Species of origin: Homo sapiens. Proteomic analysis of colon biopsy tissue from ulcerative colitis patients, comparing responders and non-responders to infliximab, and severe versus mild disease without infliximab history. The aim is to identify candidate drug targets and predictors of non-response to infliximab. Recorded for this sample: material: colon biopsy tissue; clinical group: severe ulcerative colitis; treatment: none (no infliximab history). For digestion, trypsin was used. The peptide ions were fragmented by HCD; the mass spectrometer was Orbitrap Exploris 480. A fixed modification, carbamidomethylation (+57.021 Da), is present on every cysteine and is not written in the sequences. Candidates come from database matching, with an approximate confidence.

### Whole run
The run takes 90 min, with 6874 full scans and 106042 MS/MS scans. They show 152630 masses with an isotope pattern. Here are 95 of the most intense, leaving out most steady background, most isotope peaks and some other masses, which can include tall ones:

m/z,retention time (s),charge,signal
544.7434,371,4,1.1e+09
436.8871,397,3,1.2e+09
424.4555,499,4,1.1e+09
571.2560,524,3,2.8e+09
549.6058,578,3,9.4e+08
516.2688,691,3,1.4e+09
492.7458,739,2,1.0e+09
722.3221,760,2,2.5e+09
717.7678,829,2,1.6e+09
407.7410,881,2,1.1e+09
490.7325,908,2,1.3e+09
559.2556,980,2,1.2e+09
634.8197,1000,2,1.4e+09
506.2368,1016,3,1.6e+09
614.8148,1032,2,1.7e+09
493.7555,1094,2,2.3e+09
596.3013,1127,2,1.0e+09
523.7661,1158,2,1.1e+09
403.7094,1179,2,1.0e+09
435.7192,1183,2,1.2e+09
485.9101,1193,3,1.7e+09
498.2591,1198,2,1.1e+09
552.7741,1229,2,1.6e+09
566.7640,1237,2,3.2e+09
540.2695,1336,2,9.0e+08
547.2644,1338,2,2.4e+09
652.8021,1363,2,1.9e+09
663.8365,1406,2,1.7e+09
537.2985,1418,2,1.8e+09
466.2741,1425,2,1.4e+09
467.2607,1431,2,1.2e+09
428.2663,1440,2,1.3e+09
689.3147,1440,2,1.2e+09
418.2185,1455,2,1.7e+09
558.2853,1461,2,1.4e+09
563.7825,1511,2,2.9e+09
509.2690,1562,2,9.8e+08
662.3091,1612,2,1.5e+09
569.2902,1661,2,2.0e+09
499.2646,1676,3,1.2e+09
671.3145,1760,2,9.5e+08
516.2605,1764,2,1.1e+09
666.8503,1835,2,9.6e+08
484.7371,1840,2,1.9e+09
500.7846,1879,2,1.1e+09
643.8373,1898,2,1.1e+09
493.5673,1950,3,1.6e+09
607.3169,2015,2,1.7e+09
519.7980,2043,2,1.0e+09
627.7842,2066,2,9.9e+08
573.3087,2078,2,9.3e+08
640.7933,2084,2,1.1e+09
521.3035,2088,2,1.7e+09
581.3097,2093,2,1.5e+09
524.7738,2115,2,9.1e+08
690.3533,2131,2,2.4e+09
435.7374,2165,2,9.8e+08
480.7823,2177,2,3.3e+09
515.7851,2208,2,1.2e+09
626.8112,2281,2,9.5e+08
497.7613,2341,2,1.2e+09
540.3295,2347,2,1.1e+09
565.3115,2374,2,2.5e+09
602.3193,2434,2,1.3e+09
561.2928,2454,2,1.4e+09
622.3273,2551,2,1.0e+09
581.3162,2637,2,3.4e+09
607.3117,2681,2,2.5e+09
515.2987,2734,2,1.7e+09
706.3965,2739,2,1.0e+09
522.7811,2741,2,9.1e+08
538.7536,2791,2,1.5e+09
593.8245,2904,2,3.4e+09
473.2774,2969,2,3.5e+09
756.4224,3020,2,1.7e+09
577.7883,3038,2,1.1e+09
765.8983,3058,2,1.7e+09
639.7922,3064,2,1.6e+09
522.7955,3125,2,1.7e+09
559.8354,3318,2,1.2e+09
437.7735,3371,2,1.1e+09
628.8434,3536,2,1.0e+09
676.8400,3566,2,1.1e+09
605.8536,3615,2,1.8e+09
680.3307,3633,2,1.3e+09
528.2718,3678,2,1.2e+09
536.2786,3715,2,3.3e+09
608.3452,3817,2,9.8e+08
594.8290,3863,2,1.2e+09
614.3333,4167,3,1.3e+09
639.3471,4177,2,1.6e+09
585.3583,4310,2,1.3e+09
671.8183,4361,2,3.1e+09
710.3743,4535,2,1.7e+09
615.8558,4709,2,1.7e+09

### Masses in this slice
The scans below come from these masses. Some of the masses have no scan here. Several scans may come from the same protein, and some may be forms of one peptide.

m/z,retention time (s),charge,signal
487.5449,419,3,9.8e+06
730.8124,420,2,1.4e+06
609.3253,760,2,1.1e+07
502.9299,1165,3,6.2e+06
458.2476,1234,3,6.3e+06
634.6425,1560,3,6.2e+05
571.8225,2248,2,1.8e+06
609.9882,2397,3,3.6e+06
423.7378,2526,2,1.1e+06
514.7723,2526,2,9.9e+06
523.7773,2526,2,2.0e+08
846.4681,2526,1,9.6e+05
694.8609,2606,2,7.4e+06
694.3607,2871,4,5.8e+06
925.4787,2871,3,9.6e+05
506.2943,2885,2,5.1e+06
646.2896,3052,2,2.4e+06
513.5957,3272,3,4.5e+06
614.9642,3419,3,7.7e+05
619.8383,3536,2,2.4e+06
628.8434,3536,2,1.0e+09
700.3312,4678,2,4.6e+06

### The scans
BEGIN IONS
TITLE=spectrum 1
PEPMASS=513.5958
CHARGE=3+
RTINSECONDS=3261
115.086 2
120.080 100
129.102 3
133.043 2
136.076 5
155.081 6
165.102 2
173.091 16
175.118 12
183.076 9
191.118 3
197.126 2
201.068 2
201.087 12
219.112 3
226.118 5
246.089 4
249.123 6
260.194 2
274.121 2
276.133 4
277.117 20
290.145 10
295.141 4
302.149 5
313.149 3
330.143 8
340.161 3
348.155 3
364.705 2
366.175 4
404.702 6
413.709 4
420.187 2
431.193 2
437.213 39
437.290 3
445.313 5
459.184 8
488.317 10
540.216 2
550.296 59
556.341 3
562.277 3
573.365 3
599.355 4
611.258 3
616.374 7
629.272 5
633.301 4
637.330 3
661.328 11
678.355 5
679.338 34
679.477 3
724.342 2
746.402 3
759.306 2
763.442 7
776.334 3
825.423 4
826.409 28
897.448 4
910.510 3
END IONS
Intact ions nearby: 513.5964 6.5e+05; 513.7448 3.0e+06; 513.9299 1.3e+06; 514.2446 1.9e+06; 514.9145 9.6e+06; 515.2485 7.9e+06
Interpreted peaks:
120.080	F immonium
129.102	y1-18
246.089	b2
260.194	y2
313.149	int. PQS
340.161	int. NPQ
488.317	y4
540.216	b5-18
611.258	b6-18
616.374	y5
629.272	b6
759.306	b7-17
763.442	y6
776.334	b7
910.510	y7
Call: MNPQSAFFQGK[+43.0058]LK
ID confidence: favoured, 65%
Alternative assignments: MNPQSAFFQGKLK[+43.0058] (outside chance, 5%)

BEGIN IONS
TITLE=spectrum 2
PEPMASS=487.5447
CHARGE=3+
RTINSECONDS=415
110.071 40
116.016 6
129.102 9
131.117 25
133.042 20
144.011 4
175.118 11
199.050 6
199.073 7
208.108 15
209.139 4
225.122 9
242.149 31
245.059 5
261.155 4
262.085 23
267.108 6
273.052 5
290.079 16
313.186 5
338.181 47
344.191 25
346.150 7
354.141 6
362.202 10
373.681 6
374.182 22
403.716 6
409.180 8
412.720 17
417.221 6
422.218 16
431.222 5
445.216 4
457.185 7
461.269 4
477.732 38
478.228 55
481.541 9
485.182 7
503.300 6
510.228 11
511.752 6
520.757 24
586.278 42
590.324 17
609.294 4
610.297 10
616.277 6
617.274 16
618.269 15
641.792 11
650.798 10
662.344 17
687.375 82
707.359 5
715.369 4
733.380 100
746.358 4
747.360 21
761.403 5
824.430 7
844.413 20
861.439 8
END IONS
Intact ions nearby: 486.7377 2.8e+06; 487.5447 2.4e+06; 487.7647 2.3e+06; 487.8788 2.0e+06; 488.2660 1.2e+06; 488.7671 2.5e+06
Interpreted peaks:
110.071	H immonium
133.042	a1
175.118	y1
262.085	a2
290.079	b2
344.191	y6^2+
354.141	int. SEH
403.716	y7-18^2+
412.720	y7^2+
481.541	prec-18^3+
485.182	int. MSEH
511.752	y9-18^2+
520.757	y9^2+
586.278	y10^2+
590.324	y5
641.792	y11-18^2+
650.798	y11^2+
687.375	y6
824.430	y7
Call: CEMSEHPSQTVR
ID confidence: secure, 99%
Probably co-isolated: LQASNVTNK/2 at m/z 487.77, with b2 242.149, y2 261.155, b3 313.186, y3 362.202, y4 461.269, y6 662.344, y7 733.380, y8 861.439

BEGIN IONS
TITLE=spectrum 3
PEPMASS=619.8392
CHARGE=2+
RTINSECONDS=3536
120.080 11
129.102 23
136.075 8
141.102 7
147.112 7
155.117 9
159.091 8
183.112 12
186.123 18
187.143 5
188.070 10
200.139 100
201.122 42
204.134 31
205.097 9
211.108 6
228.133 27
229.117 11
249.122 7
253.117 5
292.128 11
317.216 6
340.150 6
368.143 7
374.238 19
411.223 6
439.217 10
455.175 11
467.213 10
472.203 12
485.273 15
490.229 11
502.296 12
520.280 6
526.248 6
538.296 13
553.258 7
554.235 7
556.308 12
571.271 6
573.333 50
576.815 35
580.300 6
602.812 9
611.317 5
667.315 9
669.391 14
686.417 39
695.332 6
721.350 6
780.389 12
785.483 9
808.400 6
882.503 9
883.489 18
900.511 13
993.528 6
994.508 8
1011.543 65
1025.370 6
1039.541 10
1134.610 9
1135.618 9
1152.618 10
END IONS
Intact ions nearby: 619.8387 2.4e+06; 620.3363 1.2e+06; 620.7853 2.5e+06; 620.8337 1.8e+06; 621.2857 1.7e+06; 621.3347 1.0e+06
Interpreted peaks:
129.102	y1-18
147.112	y1
186.123	y2-18
200.139	a2
204.134	y2
211.108	b2-17
228.133	b2
317.216	y3
340.150	int. IE[-18.0106]D
374.238	y4
439.217	int. IE[-18.0106]DV
485.273	y5-17
502.296	y5
553.258	b5
556.308	y6-17
573.333	y6
669.391	y7-17
686.417	y7
785.483	y8
882.503	y9-18
883.489	y9-17
900.511	y9
993.528	y10-18
994.508	y10-17
1011.543	y10
Call: NIE[-18.0106]DVIAQGIGK
ID confidence: uncertain, 55%
Alternative assignments: NIED[-18.0106]VIAQGIGK (outside chance, 30%)

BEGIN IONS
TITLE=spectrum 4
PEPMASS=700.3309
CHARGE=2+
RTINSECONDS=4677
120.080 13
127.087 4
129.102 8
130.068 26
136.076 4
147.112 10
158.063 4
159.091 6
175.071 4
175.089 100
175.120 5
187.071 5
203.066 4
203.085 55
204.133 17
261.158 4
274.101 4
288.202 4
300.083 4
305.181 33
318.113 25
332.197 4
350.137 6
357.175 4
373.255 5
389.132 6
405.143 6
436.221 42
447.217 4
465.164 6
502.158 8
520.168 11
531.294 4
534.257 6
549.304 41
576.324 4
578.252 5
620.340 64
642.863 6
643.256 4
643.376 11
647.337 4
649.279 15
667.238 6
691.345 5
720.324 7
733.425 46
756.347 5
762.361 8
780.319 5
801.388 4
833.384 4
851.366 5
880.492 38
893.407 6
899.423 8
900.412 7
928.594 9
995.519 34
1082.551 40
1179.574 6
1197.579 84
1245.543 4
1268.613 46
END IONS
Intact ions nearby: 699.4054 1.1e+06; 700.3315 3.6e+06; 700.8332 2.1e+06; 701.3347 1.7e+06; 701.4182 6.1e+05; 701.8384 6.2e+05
Interpreted peaks:
120.080	F immonium
129.102	y1-18
147.112	y1
175.071	int. DS-28
175.089	a2
187.071	int. AD
203.066	int. DS
203.085	b2
204.133	y2
261.158	int. FL
274.101	int. ADS
305.181	y3
318.113	b3
332.197	int. FLA
389.132	int. ADSD
405.143	b4
436.221	y4
502.158	b5-18
520.168	b5
531.294	y5-18
549.304	y5
620.340	y6
667.238	b6
733.425	y7
780.319	b7
880.492	y8
995.519	y9
1082.551	y10
1179.574	y11-18
1197.579	y11
1268.613	y12
Call: MADSDFLALMTGK
ID confidence: secure, 99%

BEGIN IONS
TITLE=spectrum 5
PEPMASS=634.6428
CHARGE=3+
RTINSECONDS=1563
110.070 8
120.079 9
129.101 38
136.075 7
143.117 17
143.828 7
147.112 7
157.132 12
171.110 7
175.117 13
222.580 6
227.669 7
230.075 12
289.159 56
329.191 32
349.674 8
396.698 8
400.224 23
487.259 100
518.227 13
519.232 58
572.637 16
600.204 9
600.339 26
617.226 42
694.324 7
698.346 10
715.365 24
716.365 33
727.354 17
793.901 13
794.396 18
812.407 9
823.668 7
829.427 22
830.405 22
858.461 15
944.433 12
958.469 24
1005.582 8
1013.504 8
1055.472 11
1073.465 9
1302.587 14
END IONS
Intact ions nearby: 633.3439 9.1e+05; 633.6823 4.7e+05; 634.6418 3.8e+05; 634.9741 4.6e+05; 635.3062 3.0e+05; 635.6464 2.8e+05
Interpreted peaks:
175.117	y1
230.075	int. ND
329.191	y3
349.674	b7-18^2+
400.224	y4
487.259	y5
600.339	y6
694.324	y13^2+
698.346	b7-18
715.365	y7
716.365	b7
812.407	b8-17
829.427	b8
830.405	y8
944.433	y9
958.469	b9
1055.472	y10-18
1073.465	y10
1302.587	b12
Call: KALDSNSLENDDLSAPGR
ID confidence: secure, 99%

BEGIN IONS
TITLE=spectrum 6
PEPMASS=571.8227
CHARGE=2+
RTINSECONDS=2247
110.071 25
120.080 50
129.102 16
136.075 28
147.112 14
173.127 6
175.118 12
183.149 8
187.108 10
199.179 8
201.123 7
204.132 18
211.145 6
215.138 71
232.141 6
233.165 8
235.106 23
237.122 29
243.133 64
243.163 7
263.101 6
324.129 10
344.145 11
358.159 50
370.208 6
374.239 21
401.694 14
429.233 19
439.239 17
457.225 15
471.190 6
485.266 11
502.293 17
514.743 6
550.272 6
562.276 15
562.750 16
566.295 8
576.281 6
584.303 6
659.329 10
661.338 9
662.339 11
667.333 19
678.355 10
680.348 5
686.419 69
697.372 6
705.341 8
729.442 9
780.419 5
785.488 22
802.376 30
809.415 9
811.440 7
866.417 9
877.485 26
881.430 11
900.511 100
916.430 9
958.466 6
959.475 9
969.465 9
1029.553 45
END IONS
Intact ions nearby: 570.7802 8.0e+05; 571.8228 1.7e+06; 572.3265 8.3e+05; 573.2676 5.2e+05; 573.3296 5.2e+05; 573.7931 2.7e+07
Interpreted peaks:
129.102	y1-18
147.112	y1
187.108	y2-17
204.132	y2
215.138	a2
243.133	b2
344.145	int. EDV
358.159	b3
370.208	int. IAQG
374.239	y4
429.233	a4
457.225	b4
485.266	y5-17
502.293	y5
686.419	y7
785.488	y8
809.415	b8-17
900.511	y9
1029.553	y10
Call: IEDVIAQGIGK
ID confidence: secure, 99%

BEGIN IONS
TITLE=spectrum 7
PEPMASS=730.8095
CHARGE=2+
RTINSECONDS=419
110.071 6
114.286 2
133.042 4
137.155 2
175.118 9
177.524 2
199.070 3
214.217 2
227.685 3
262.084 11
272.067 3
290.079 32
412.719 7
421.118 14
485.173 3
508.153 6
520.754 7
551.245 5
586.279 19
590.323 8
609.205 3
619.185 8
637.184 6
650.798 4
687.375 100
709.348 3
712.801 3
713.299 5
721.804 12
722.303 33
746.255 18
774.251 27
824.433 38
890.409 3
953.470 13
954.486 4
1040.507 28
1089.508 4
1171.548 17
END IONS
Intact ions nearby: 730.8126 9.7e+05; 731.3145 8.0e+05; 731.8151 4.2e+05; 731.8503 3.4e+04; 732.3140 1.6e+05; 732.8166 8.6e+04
Same neutral mass as scan 2, in a different charge state and at about the same time. Recurring here: scan 2's y1, y5, y6, y7, y7^2+, y9^2+, y10^2+ and y11^2+.
Interpreted peaks:
110.071	H immonium
133.042	a1
175.118	y1
262.084	a2
272.067	b2-18
290.079	b2
412.719	y7^2+
421.118	b3
508.153	b4
520.754	y9^2+
586.279	y10^2+
590.323	y5
619.185	b5-18
650.798	y11^2+
687.375	y6
721.804	prec-18^2+
722.303	prec-17^2+
746.255	a6
774.251	b6
824.433	y7
953.470	y8
1040.507	y9
1171.548	y10
Call: CEMSEHPSQTVR
ID confidence: probable, 90%

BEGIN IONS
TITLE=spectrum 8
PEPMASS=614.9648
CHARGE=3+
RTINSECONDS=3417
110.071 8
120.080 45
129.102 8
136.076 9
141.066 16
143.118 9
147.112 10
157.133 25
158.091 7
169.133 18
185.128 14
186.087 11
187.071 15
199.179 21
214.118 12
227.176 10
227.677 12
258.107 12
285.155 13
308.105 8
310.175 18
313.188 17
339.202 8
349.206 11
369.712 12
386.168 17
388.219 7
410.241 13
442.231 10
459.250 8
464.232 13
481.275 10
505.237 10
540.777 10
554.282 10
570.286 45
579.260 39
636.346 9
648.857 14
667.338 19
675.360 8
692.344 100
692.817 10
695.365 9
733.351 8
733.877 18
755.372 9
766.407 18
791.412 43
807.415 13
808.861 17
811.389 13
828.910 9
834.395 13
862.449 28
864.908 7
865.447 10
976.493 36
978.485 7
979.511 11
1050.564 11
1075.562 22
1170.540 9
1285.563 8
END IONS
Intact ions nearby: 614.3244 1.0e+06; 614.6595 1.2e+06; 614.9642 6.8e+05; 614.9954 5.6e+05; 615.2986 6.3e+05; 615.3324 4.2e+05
Interpreted peaks:
110.071	H immonium
158.091	y1-17
199.179	a2
227.176	b2
554.282	y4
692.817	y11^2+
808.861	y13^2+
811.389	y6
1170.540	y9
1285.563	y10
Call: ILTMVDDMLQENHQR
ID confidence: favoured, 80%

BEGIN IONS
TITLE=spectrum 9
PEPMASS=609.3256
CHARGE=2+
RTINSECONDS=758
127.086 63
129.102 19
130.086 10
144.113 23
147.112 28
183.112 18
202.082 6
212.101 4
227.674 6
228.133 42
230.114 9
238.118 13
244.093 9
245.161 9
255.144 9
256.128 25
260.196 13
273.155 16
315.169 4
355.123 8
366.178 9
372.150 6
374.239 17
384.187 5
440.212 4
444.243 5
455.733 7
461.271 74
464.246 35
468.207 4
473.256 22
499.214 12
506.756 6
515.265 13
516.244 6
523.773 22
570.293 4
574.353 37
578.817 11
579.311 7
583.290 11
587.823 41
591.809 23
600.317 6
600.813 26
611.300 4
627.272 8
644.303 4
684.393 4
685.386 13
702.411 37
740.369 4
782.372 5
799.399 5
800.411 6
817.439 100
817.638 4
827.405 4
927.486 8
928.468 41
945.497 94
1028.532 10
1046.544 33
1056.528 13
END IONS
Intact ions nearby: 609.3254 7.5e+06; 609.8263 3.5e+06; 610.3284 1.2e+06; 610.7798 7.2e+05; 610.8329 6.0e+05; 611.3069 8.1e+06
Interpreted peaks:
129.102	y1-18
130.086	y1-17
147.112	y1
255.144	int. KSG-18
260.196	y2
273.155	int. KSG
384.187	b4-17
574.353	y5
600.317	prec-18^2+
600.813	prec-17^2+
627.272	b6-17
644.303	b6
685.386	y6-18
800.411	y7-17
817.439	y7
Call: QKSGNEKGELK
ID confidence: probable, 95%

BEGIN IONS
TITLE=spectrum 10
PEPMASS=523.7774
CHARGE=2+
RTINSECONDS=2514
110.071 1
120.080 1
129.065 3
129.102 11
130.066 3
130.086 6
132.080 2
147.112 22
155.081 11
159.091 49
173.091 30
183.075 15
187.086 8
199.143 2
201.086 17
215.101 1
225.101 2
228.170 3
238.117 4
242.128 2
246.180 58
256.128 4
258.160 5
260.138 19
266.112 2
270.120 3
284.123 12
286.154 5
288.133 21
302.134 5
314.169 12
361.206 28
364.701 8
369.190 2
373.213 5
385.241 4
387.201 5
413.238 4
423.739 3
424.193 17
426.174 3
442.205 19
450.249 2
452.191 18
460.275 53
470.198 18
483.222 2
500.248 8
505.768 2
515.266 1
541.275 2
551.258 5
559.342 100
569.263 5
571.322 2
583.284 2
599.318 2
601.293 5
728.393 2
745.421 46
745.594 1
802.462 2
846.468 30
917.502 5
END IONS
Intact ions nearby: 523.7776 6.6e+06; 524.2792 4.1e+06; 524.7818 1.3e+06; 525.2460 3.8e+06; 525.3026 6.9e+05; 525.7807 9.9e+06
Interpreted peaks:
129.102	y1-18
130.086	y1-17
147.112	y1
159.091	W immonium
173.091	a2
183.075	b2-18
199.143	int. VV
201.086	b2
215.101	int. VD
228.170	y2-18
246.180	y2
258.160	int. WV-28
260.138	int. TW-28
270.120	int. TW-18
284.123	b3-18
286.154	int. WV
288.133	int. TW
302.134	b3
314.169	int. VVD
361.206	y3
364.701	y6-17^2+
369.190	int. TWV-18
373.213	y6^2+
387.201	int. TWV
413.238	int. VVDV
423.739	y7^2+
450.249	y8-18^2+
460.275	y4
470.198	b4-18
500.248	int. WVVD
515.266	prec-17^2+
559.342	y5
569.263	b5-18
728.393	y6-17
745.421	y6
846.468	y7
917.502	y8
Call: EATWVVDVK
ID confidence: secure, 99%

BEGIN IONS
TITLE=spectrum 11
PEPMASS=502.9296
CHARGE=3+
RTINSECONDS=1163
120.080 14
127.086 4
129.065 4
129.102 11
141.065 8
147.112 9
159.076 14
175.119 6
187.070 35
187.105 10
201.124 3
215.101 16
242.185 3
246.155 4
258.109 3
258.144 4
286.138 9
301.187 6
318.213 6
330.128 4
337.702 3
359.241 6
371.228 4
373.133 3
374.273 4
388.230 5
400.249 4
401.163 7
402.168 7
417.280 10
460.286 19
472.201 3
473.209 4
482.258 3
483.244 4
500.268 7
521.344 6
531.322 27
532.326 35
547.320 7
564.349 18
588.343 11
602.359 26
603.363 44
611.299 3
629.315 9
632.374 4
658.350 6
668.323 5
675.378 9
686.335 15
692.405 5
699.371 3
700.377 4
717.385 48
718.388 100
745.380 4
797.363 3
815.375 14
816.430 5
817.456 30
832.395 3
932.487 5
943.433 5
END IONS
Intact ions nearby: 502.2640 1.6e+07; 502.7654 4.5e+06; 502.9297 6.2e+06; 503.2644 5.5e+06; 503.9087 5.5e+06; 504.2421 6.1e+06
Interpreted peaks:
120.080	F immonium
129.102	y1-18
147.112	y1
242.185	b2
301.187	y2-17
318.213	y2
371.228	b3
400.249	y3-17
417.280	y3
482.258	b4-18
483.244	b4-17
500.268	b4
547.320	y4-17
564.349	y4
611.299	b5-18
629.315	b5
668.323	b6-18
675.378	y5-17
686.335	b6
692.405	y5
797.363	b7-18
815.375	b7
943.433	b8
Call: KLEEEGEQFVK[+43.0058]K
ID confidence: probable, 90%

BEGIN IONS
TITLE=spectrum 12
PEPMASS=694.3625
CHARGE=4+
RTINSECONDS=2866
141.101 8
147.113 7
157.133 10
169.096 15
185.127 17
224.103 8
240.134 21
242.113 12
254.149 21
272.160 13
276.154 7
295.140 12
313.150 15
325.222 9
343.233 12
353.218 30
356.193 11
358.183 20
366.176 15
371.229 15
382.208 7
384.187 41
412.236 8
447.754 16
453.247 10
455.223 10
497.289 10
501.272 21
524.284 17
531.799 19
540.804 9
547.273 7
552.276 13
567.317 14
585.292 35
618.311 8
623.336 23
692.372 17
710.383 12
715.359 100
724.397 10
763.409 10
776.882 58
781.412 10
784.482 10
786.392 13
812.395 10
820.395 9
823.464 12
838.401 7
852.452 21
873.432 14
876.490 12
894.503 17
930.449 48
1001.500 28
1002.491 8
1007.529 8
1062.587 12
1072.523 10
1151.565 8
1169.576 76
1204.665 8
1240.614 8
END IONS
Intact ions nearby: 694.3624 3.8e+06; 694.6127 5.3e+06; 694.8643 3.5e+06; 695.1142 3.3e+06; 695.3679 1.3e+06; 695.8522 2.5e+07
Interpreted peaks:
141.101	int. PA-28
147.113	y1
157.133	a2
169.096	int. PA
185.127	b2
224.103	int. PGS-18
240.134	int. AAP
242.113	int. PGS
254.149	b3-18
272.160	b3
276.154	y2
313.150	int. APGS
343.233	a4
353.218	b4-18
358.183	y7^2+
371.229	b4
384.187	int. PGSAA
453.247	int. PAGGAV
455.223	int. PAAGSA
547.273	y5
585.292	y13^2+
618.311	y6
715.359	y7
724.397	b9
776.882	y18^2+
786.392	y8
812.395	y19^2+
823.464	b10
873.432	y9
876.490	b11-18
894.503	b11
930.449	y10
1062.587	b13-18
1072.523	y12
1151.565	y13-18
1169.576	y13
1204.665	b15-18
1240.614	y14
Call: LASVPAGGAVAVSAAPGSAAPAAGSAPAAAEEK
ID confidence: secure, 99%

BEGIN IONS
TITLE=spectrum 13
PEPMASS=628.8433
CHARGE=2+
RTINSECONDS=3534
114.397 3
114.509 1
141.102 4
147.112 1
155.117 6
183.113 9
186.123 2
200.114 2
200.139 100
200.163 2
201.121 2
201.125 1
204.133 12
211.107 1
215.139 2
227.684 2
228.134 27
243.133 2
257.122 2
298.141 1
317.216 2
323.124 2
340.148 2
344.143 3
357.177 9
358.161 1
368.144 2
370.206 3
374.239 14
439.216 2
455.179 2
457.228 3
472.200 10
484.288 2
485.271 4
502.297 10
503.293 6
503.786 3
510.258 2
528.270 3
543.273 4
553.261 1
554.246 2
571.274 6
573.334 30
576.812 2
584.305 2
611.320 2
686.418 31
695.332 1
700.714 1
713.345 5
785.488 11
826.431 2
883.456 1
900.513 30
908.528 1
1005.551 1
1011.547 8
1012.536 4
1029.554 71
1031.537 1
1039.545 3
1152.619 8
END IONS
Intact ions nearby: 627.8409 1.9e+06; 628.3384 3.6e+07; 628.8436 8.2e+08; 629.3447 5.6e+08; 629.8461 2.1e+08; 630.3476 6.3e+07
Compared with scan 6, this peptide measures about 114.04 Da heavier. The peaks in common include scan 6's y1, y2, y4, y5, y7, y8, y9 and y10. Shifted by that mass: that scan's b2 to 357.177 (b3 here), b3 to 472.200 (b4 here), b4 to 571.274 (b5 here).
Interpreted peaks:
147.112	y1
186.123	y2-18
200.139	a2
204.133	y2
211.107	b2-17
215.139	int. IE-28
228.134	b2
243.133	int. IE
257.122	int. AQG
317.216	y3
340.148	b3-17
344.143	int. EDV
357.177	b3
358.161	int. IED
370.206	int. IAQG
374.239	y4
455.179	b4-17
457.228	int. IEDV
472.200	b4
485.271	y5-17
502.297	y5
543.273	a5
553.261	b5-18
554.246	b5-17
571.274	b5
573.334	y6
686.418	y7
785.488	y8
883.456	b8
900.513	y9
1011.547	y10-18
1012.536	y10-17
1029.554	y10
Call: NIEDVIAQGIGK
ID confidence: secure, 99%

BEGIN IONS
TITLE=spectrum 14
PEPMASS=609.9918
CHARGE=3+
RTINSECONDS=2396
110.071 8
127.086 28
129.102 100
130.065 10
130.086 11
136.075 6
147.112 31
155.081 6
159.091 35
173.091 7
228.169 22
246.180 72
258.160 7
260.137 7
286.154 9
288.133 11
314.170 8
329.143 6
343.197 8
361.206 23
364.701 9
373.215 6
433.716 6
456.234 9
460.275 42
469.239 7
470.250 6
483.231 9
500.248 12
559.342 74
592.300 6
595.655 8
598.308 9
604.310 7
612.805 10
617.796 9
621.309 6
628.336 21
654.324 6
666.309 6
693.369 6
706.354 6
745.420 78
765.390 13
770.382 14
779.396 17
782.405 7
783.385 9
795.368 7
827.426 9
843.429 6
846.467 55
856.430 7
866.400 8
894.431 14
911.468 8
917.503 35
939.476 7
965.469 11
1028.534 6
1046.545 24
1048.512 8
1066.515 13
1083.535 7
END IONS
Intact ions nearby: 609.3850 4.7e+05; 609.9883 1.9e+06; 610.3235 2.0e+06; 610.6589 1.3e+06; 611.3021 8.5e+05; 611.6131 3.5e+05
Interpreted peaks:
127.086	b2-18^2+
129.102	y1-18
130.086	y1-17
147.112	y1
155.081	int. GP
159.091	W immonium
173.091	int. AT
228.169	y2-18
246.180	y2
258.160	int. WV-28
260.137	int. TW-28
286.154	int. WV
288.133	int. TW
314.170	int. VVD
343.197	y3-18
361.206	y3
364.701	y6-17^2+
373.215	y6^2+
456.234	b9^2+
460.275	y4
469.239	int. PGGKE
483.231	b10-17^2+
500.248	int. WVVD
559.342	y5
604.310	prec-17^3+
693.369	y13^2+
745.420	y6
765.390	b8-17
770.382	y15-18^2+
779.396	y15^2+
782.405	b8
783.385	b15-17^2+
846.467	y7
894.431	b9-17
917.503	y8
965.469	b10-17
1028.534	y9-18
1046.545	y9
1066.515	b11-17
1083.535	b11
Call: [+43.0058]-VKDGPGGKEATWVVDVK
ID confidence: outside chance, 35%
Alternative assignments: VKDGPGGK[+43.0058]EATWVVDVK (outside chance, 35%); VK[+43.0058]DGPGGKEATWVVDVK (outside chance, 15%)

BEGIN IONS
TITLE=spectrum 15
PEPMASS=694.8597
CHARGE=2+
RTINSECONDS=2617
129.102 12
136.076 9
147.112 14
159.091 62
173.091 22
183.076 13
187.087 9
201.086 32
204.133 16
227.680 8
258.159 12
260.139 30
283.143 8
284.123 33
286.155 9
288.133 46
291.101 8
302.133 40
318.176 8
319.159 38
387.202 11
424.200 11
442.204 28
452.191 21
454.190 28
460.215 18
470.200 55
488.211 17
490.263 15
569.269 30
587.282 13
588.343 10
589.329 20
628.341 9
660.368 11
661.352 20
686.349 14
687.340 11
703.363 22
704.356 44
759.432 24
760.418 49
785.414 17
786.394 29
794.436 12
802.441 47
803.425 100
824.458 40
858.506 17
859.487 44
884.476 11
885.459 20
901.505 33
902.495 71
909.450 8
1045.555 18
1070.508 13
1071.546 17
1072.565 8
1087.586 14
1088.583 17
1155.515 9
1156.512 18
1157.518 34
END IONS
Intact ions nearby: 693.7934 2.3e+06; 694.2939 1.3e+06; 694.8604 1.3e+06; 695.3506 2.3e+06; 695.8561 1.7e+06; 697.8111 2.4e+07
Compared with scan 10, this peptide measures about 342.16 Da heavier. Shared peaks include that scan's b2, b3 and y1. Shifted by that mass: scan 10's y2 to 588.343 (y5 here), y3 to 703.363 (y6 here), y4 to 802.441 (y7 here), y5 to 901.505 (y8 here), y6 to 1087.586 (y9 here).
Interpreted peaks:
129.102	y1-18
147.112	y1
159.091	W immonium
173.091	a2
183.076	b2-18
201.086	b2
204.133	y2
284.123	b3-18
302.133	b3
318.176	y3
387.202	int. TWV
460.215	a4
470.200	b4-18
488.211	b4
569.269	b5-18
587.282	b5
588.343	y5
686.349	b6
703.363	y6
785.414	y7-17
802.441	y7
884.476	y8-17
901.505	y8
1071.546	b9
1087.586	y9
1088.583	y9 isotope
Call: EATWVVDVK[+43.0058]NGK
ID confidence: probable, 90%

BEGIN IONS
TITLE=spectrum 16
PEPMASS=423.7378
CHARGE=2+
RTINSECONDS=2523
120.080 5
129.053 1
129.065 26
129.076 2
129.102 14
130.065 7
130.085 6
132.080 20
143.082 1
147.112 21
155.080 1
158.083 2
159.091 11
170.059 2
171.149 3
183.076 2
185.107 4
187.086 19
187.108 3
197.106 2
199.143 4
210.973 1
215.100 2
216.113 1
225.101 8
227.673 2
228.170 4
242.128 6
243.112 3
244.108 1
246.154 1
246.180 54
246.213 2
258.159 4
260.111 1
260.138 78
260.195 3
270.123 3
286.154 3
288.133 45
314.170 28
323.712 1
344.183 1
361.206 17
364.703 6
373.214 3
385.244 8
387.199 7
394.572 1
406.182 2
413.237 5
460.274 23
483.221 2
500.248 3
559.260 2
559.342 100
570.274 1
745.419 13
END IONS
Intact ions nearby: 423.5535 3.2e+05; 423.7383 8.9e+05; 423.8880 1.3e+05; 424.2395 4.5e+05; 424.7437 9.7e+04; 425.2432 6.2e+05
Against scan 10, this peptide measures about 200.08 Da lighter. The two peak together, so the shorter may have broken off the longer in the ion source. Recurring here: scan 10's y1, y2, y3, y4, y5, y6 and y6^2+.
Interpreted peaks:
129.102	y1-18
130.085	y1-17
147.112	y1
159.091	W immonium
171.149	int. VV-28
187.108	int. VD-28
199.143	int. VV
215.100	int. VD
228.170	y2-18
246.180	y2
258.159	int. WV-28
260.138	a2
270.123	b2-18
286.154	int. WV
288.133	b2
314.170	int. VVD
344.183	y3-17
361.206	y3
364.703	y6-17^2+
373.214	y6^2+
387.199	b3
413.237	int. VVDV
460.274	y4
500.248	int. WVVD
559.342	y5
745.419	y6
Call: TWVVDVK
ID confidence: secure, 99%

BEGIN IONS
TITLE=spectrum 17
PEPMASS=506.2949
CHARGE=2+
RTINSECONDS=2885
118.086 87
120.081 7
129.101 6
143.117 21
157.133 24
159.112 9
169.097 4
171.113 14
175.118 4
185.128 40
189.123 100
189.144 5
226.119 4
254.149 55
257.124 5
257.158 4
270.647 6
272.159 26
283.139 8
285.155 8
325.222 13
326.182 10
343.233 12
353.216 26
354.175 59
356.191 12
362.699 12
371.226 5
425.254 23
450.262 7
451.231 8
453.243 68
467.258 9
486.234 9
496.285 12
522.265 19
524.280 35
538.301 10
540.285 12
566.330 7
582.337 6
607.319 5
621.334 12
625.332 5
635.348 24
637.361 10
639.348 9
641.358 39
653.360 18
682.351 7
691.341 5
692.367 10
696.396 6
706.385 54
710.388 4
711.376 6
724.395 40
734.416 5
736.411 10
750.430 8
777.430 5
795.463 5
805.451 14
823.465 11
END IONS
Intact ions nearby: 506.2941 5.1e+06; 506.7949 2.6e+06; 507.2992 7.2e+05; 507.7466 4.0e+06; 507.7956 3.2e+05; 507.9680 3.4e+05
Compared with scan 12, the neutral mass is about 1762.85 Da lighter. Recurring here: that scan's b2, b3, b4, b9 and b10.
Interpreted peaks:
118.086	y1
157.133	a2
169.097	int. PA
171.113	y2-18
185.128	b2
189.123	y2
226.119	int. PAG
254.149	b3-18
257.124	int. AGGA
272.159	b3
283.139	int. PAGG
285.155	int. GGAV
343.233	a4
353.216	b4-18
354.175	int. PAGGA
371.226	b4
453.243	int. PAGGAV
635.348	b8-18
641.358	y8
653.360	b8
706.385	b9-18
724.395	b9
805.451	b10-18
823.465	b10
Call: LASVPAGGAVAV
ID confidence: secure, 99%

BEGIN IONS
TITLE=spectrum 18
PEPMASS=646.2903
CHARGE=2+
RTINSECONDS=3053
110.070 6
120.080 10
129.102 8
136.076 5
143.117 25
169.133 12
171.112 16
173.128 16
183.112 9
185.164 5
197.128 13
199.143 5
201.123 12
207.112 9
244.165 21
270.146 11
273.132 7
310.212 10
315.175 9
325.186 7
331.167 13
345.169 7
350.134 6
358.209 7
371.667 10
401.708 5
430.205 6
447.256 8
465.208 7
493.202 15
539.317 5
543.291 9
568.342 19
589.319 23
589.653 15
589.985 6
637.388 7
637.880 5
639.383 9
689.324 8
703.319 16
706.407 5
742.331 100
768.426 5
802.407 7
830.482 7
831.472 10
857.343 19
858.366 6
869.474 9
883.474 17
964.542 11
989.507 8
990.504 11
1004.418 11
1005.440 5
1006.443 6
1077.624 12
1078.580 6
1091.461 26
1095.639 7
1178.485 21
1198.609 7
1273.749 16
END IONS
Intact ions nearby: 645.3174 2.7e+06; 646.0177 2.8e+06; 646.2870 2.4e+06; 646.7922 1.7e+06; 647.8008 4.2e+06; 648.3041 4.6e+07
Interpreted peaks:
120.080	F immonium
136.076	Y immonium
173.128	a2
183.112	b2-18
201.123	b2
270.146	b3-18
350.134	int. SFD
371.667	y5^2+
742.331	y5
857.343	y6
1004.418	y7
1091.461	y8
1178.485	y9
Call: LSSFDPCFYR
ID confidence: probable, 90%

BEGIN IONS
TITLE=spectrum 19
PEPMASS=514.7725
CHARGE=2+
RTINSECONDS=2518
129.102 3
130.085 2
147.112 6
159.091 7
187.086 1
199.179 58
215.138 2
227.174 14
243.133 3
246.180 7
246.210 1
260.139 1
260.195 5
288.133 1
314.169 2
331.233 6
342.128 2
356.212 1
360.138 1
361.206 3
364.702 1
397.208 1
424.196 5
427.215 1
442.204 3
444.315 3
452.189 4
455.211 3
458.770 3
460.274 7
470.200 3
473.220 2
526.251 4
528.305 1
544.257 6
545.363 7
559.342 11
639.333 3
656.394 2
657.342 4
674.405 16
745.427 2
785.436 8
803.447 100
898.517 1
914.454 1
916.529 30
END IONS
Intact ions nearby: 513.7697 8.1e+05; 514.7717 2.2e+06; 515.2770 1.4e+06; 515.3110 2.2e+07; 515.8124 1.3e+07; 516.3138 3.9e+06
Relative to scan 10, this peptide measures about 18.01 Da lighter. Recurring here: scan 10's y1, y2, y3, y4, y5 and y6.
Interpreted peaks:
129.102	y1-18
130.085	y1-17
147.112	y1
159.091	W immonium
246.180	y2
361.206	y3
364.702	y6-17^2+
442.204	a4
452.189	b4-18
460.274	y4
470.200	b4
559.342	y5
745.427	y6
Call: [-18.0106]-EATWVVDVK
ID confidence: favoured, 70%

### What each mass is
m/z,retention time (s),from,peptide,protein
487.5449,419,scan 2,CEMSEHPSQTVR,LRRFIP1
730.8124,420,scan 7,CEMSEHPSQTVR,LRRFIP1
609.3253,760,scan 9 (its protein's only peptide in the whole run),QKSGNEKGELK,NVL (rests on one peptide)
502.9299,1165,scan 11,KLEEEGEQFVK[+43.0058]K,SCP2
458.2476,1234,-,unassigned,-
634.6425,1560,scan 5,KALDSNSLENDDLSAPGR,LRRFIP1
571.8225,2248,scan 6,IEDVIAQGIGK,RPLP2
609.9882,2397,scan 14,[+43.0058]-VKDGPGGKEATWVVDVK (site uncertain),SCP2
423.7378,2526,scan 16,TWVVDVK,SCP2
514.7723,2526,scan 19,[-18.0106]-EATWVVDVK (uncertain),"SCP2, if the peptide is right"
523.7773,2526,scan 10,EATWVVDVK,SCP2
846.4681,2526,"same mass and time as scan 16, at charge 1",TWVVDVK,SCP2
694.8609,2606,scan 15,EATWVVDVK[+43.0058]NGK,SCP2
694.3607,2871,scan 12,LASVPAGGAVAVSAAPGSAAPAAGSAPAAAEEK,RPLP2
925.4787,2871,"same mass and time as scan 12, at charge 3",LASVPAGGAVAVSAAPGSAAPAAGSAPAAAEEK,RPLP2
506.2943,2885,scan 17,LASVPAGGAVAV,RPLP2
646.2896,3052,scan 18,LSSFDPCFYR,B3GNT3
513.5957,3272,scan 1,MNPQSAFFQGK[+43.0058]LK (uncertain),"SCP2, if the peptide is right"
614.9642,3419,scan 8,ILTMVDDMLQENHQR (uncertain),"ATP6V1H, if the peptide is right"
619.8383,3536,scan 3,NIE[-18.0106]DVIAQGIGK (site uncertain),RPLP2
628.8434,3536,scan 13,NIEDVIAQGIGK,RPLP2
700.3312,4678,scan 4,MADSDFLALMTGK,SCP2

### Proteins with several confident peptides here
- Scans 2, 5 and 7: 2 peptides of Leucine-rich repeat flightless-interacting protein 1 (LRRFIP1, Q32MZ4). These scans cover residues 750-779 of its 808 residues.
- Scans 3, 6, 12, 13 and 17: 4 peptides of Large ribosomal subunit protein P2 (RPLP2, P05387). These scans cover residues 50-94 of its 115 residues.
- Scans 4, 10, 11, 14, 15 and 16: 6 peptides of Sterol carrier protein 2 (SCP2, P22307). These scans cover residues 443-454, 463-482 and 499-511 of its 547 residues. Scans 1 and 19 may belong here too.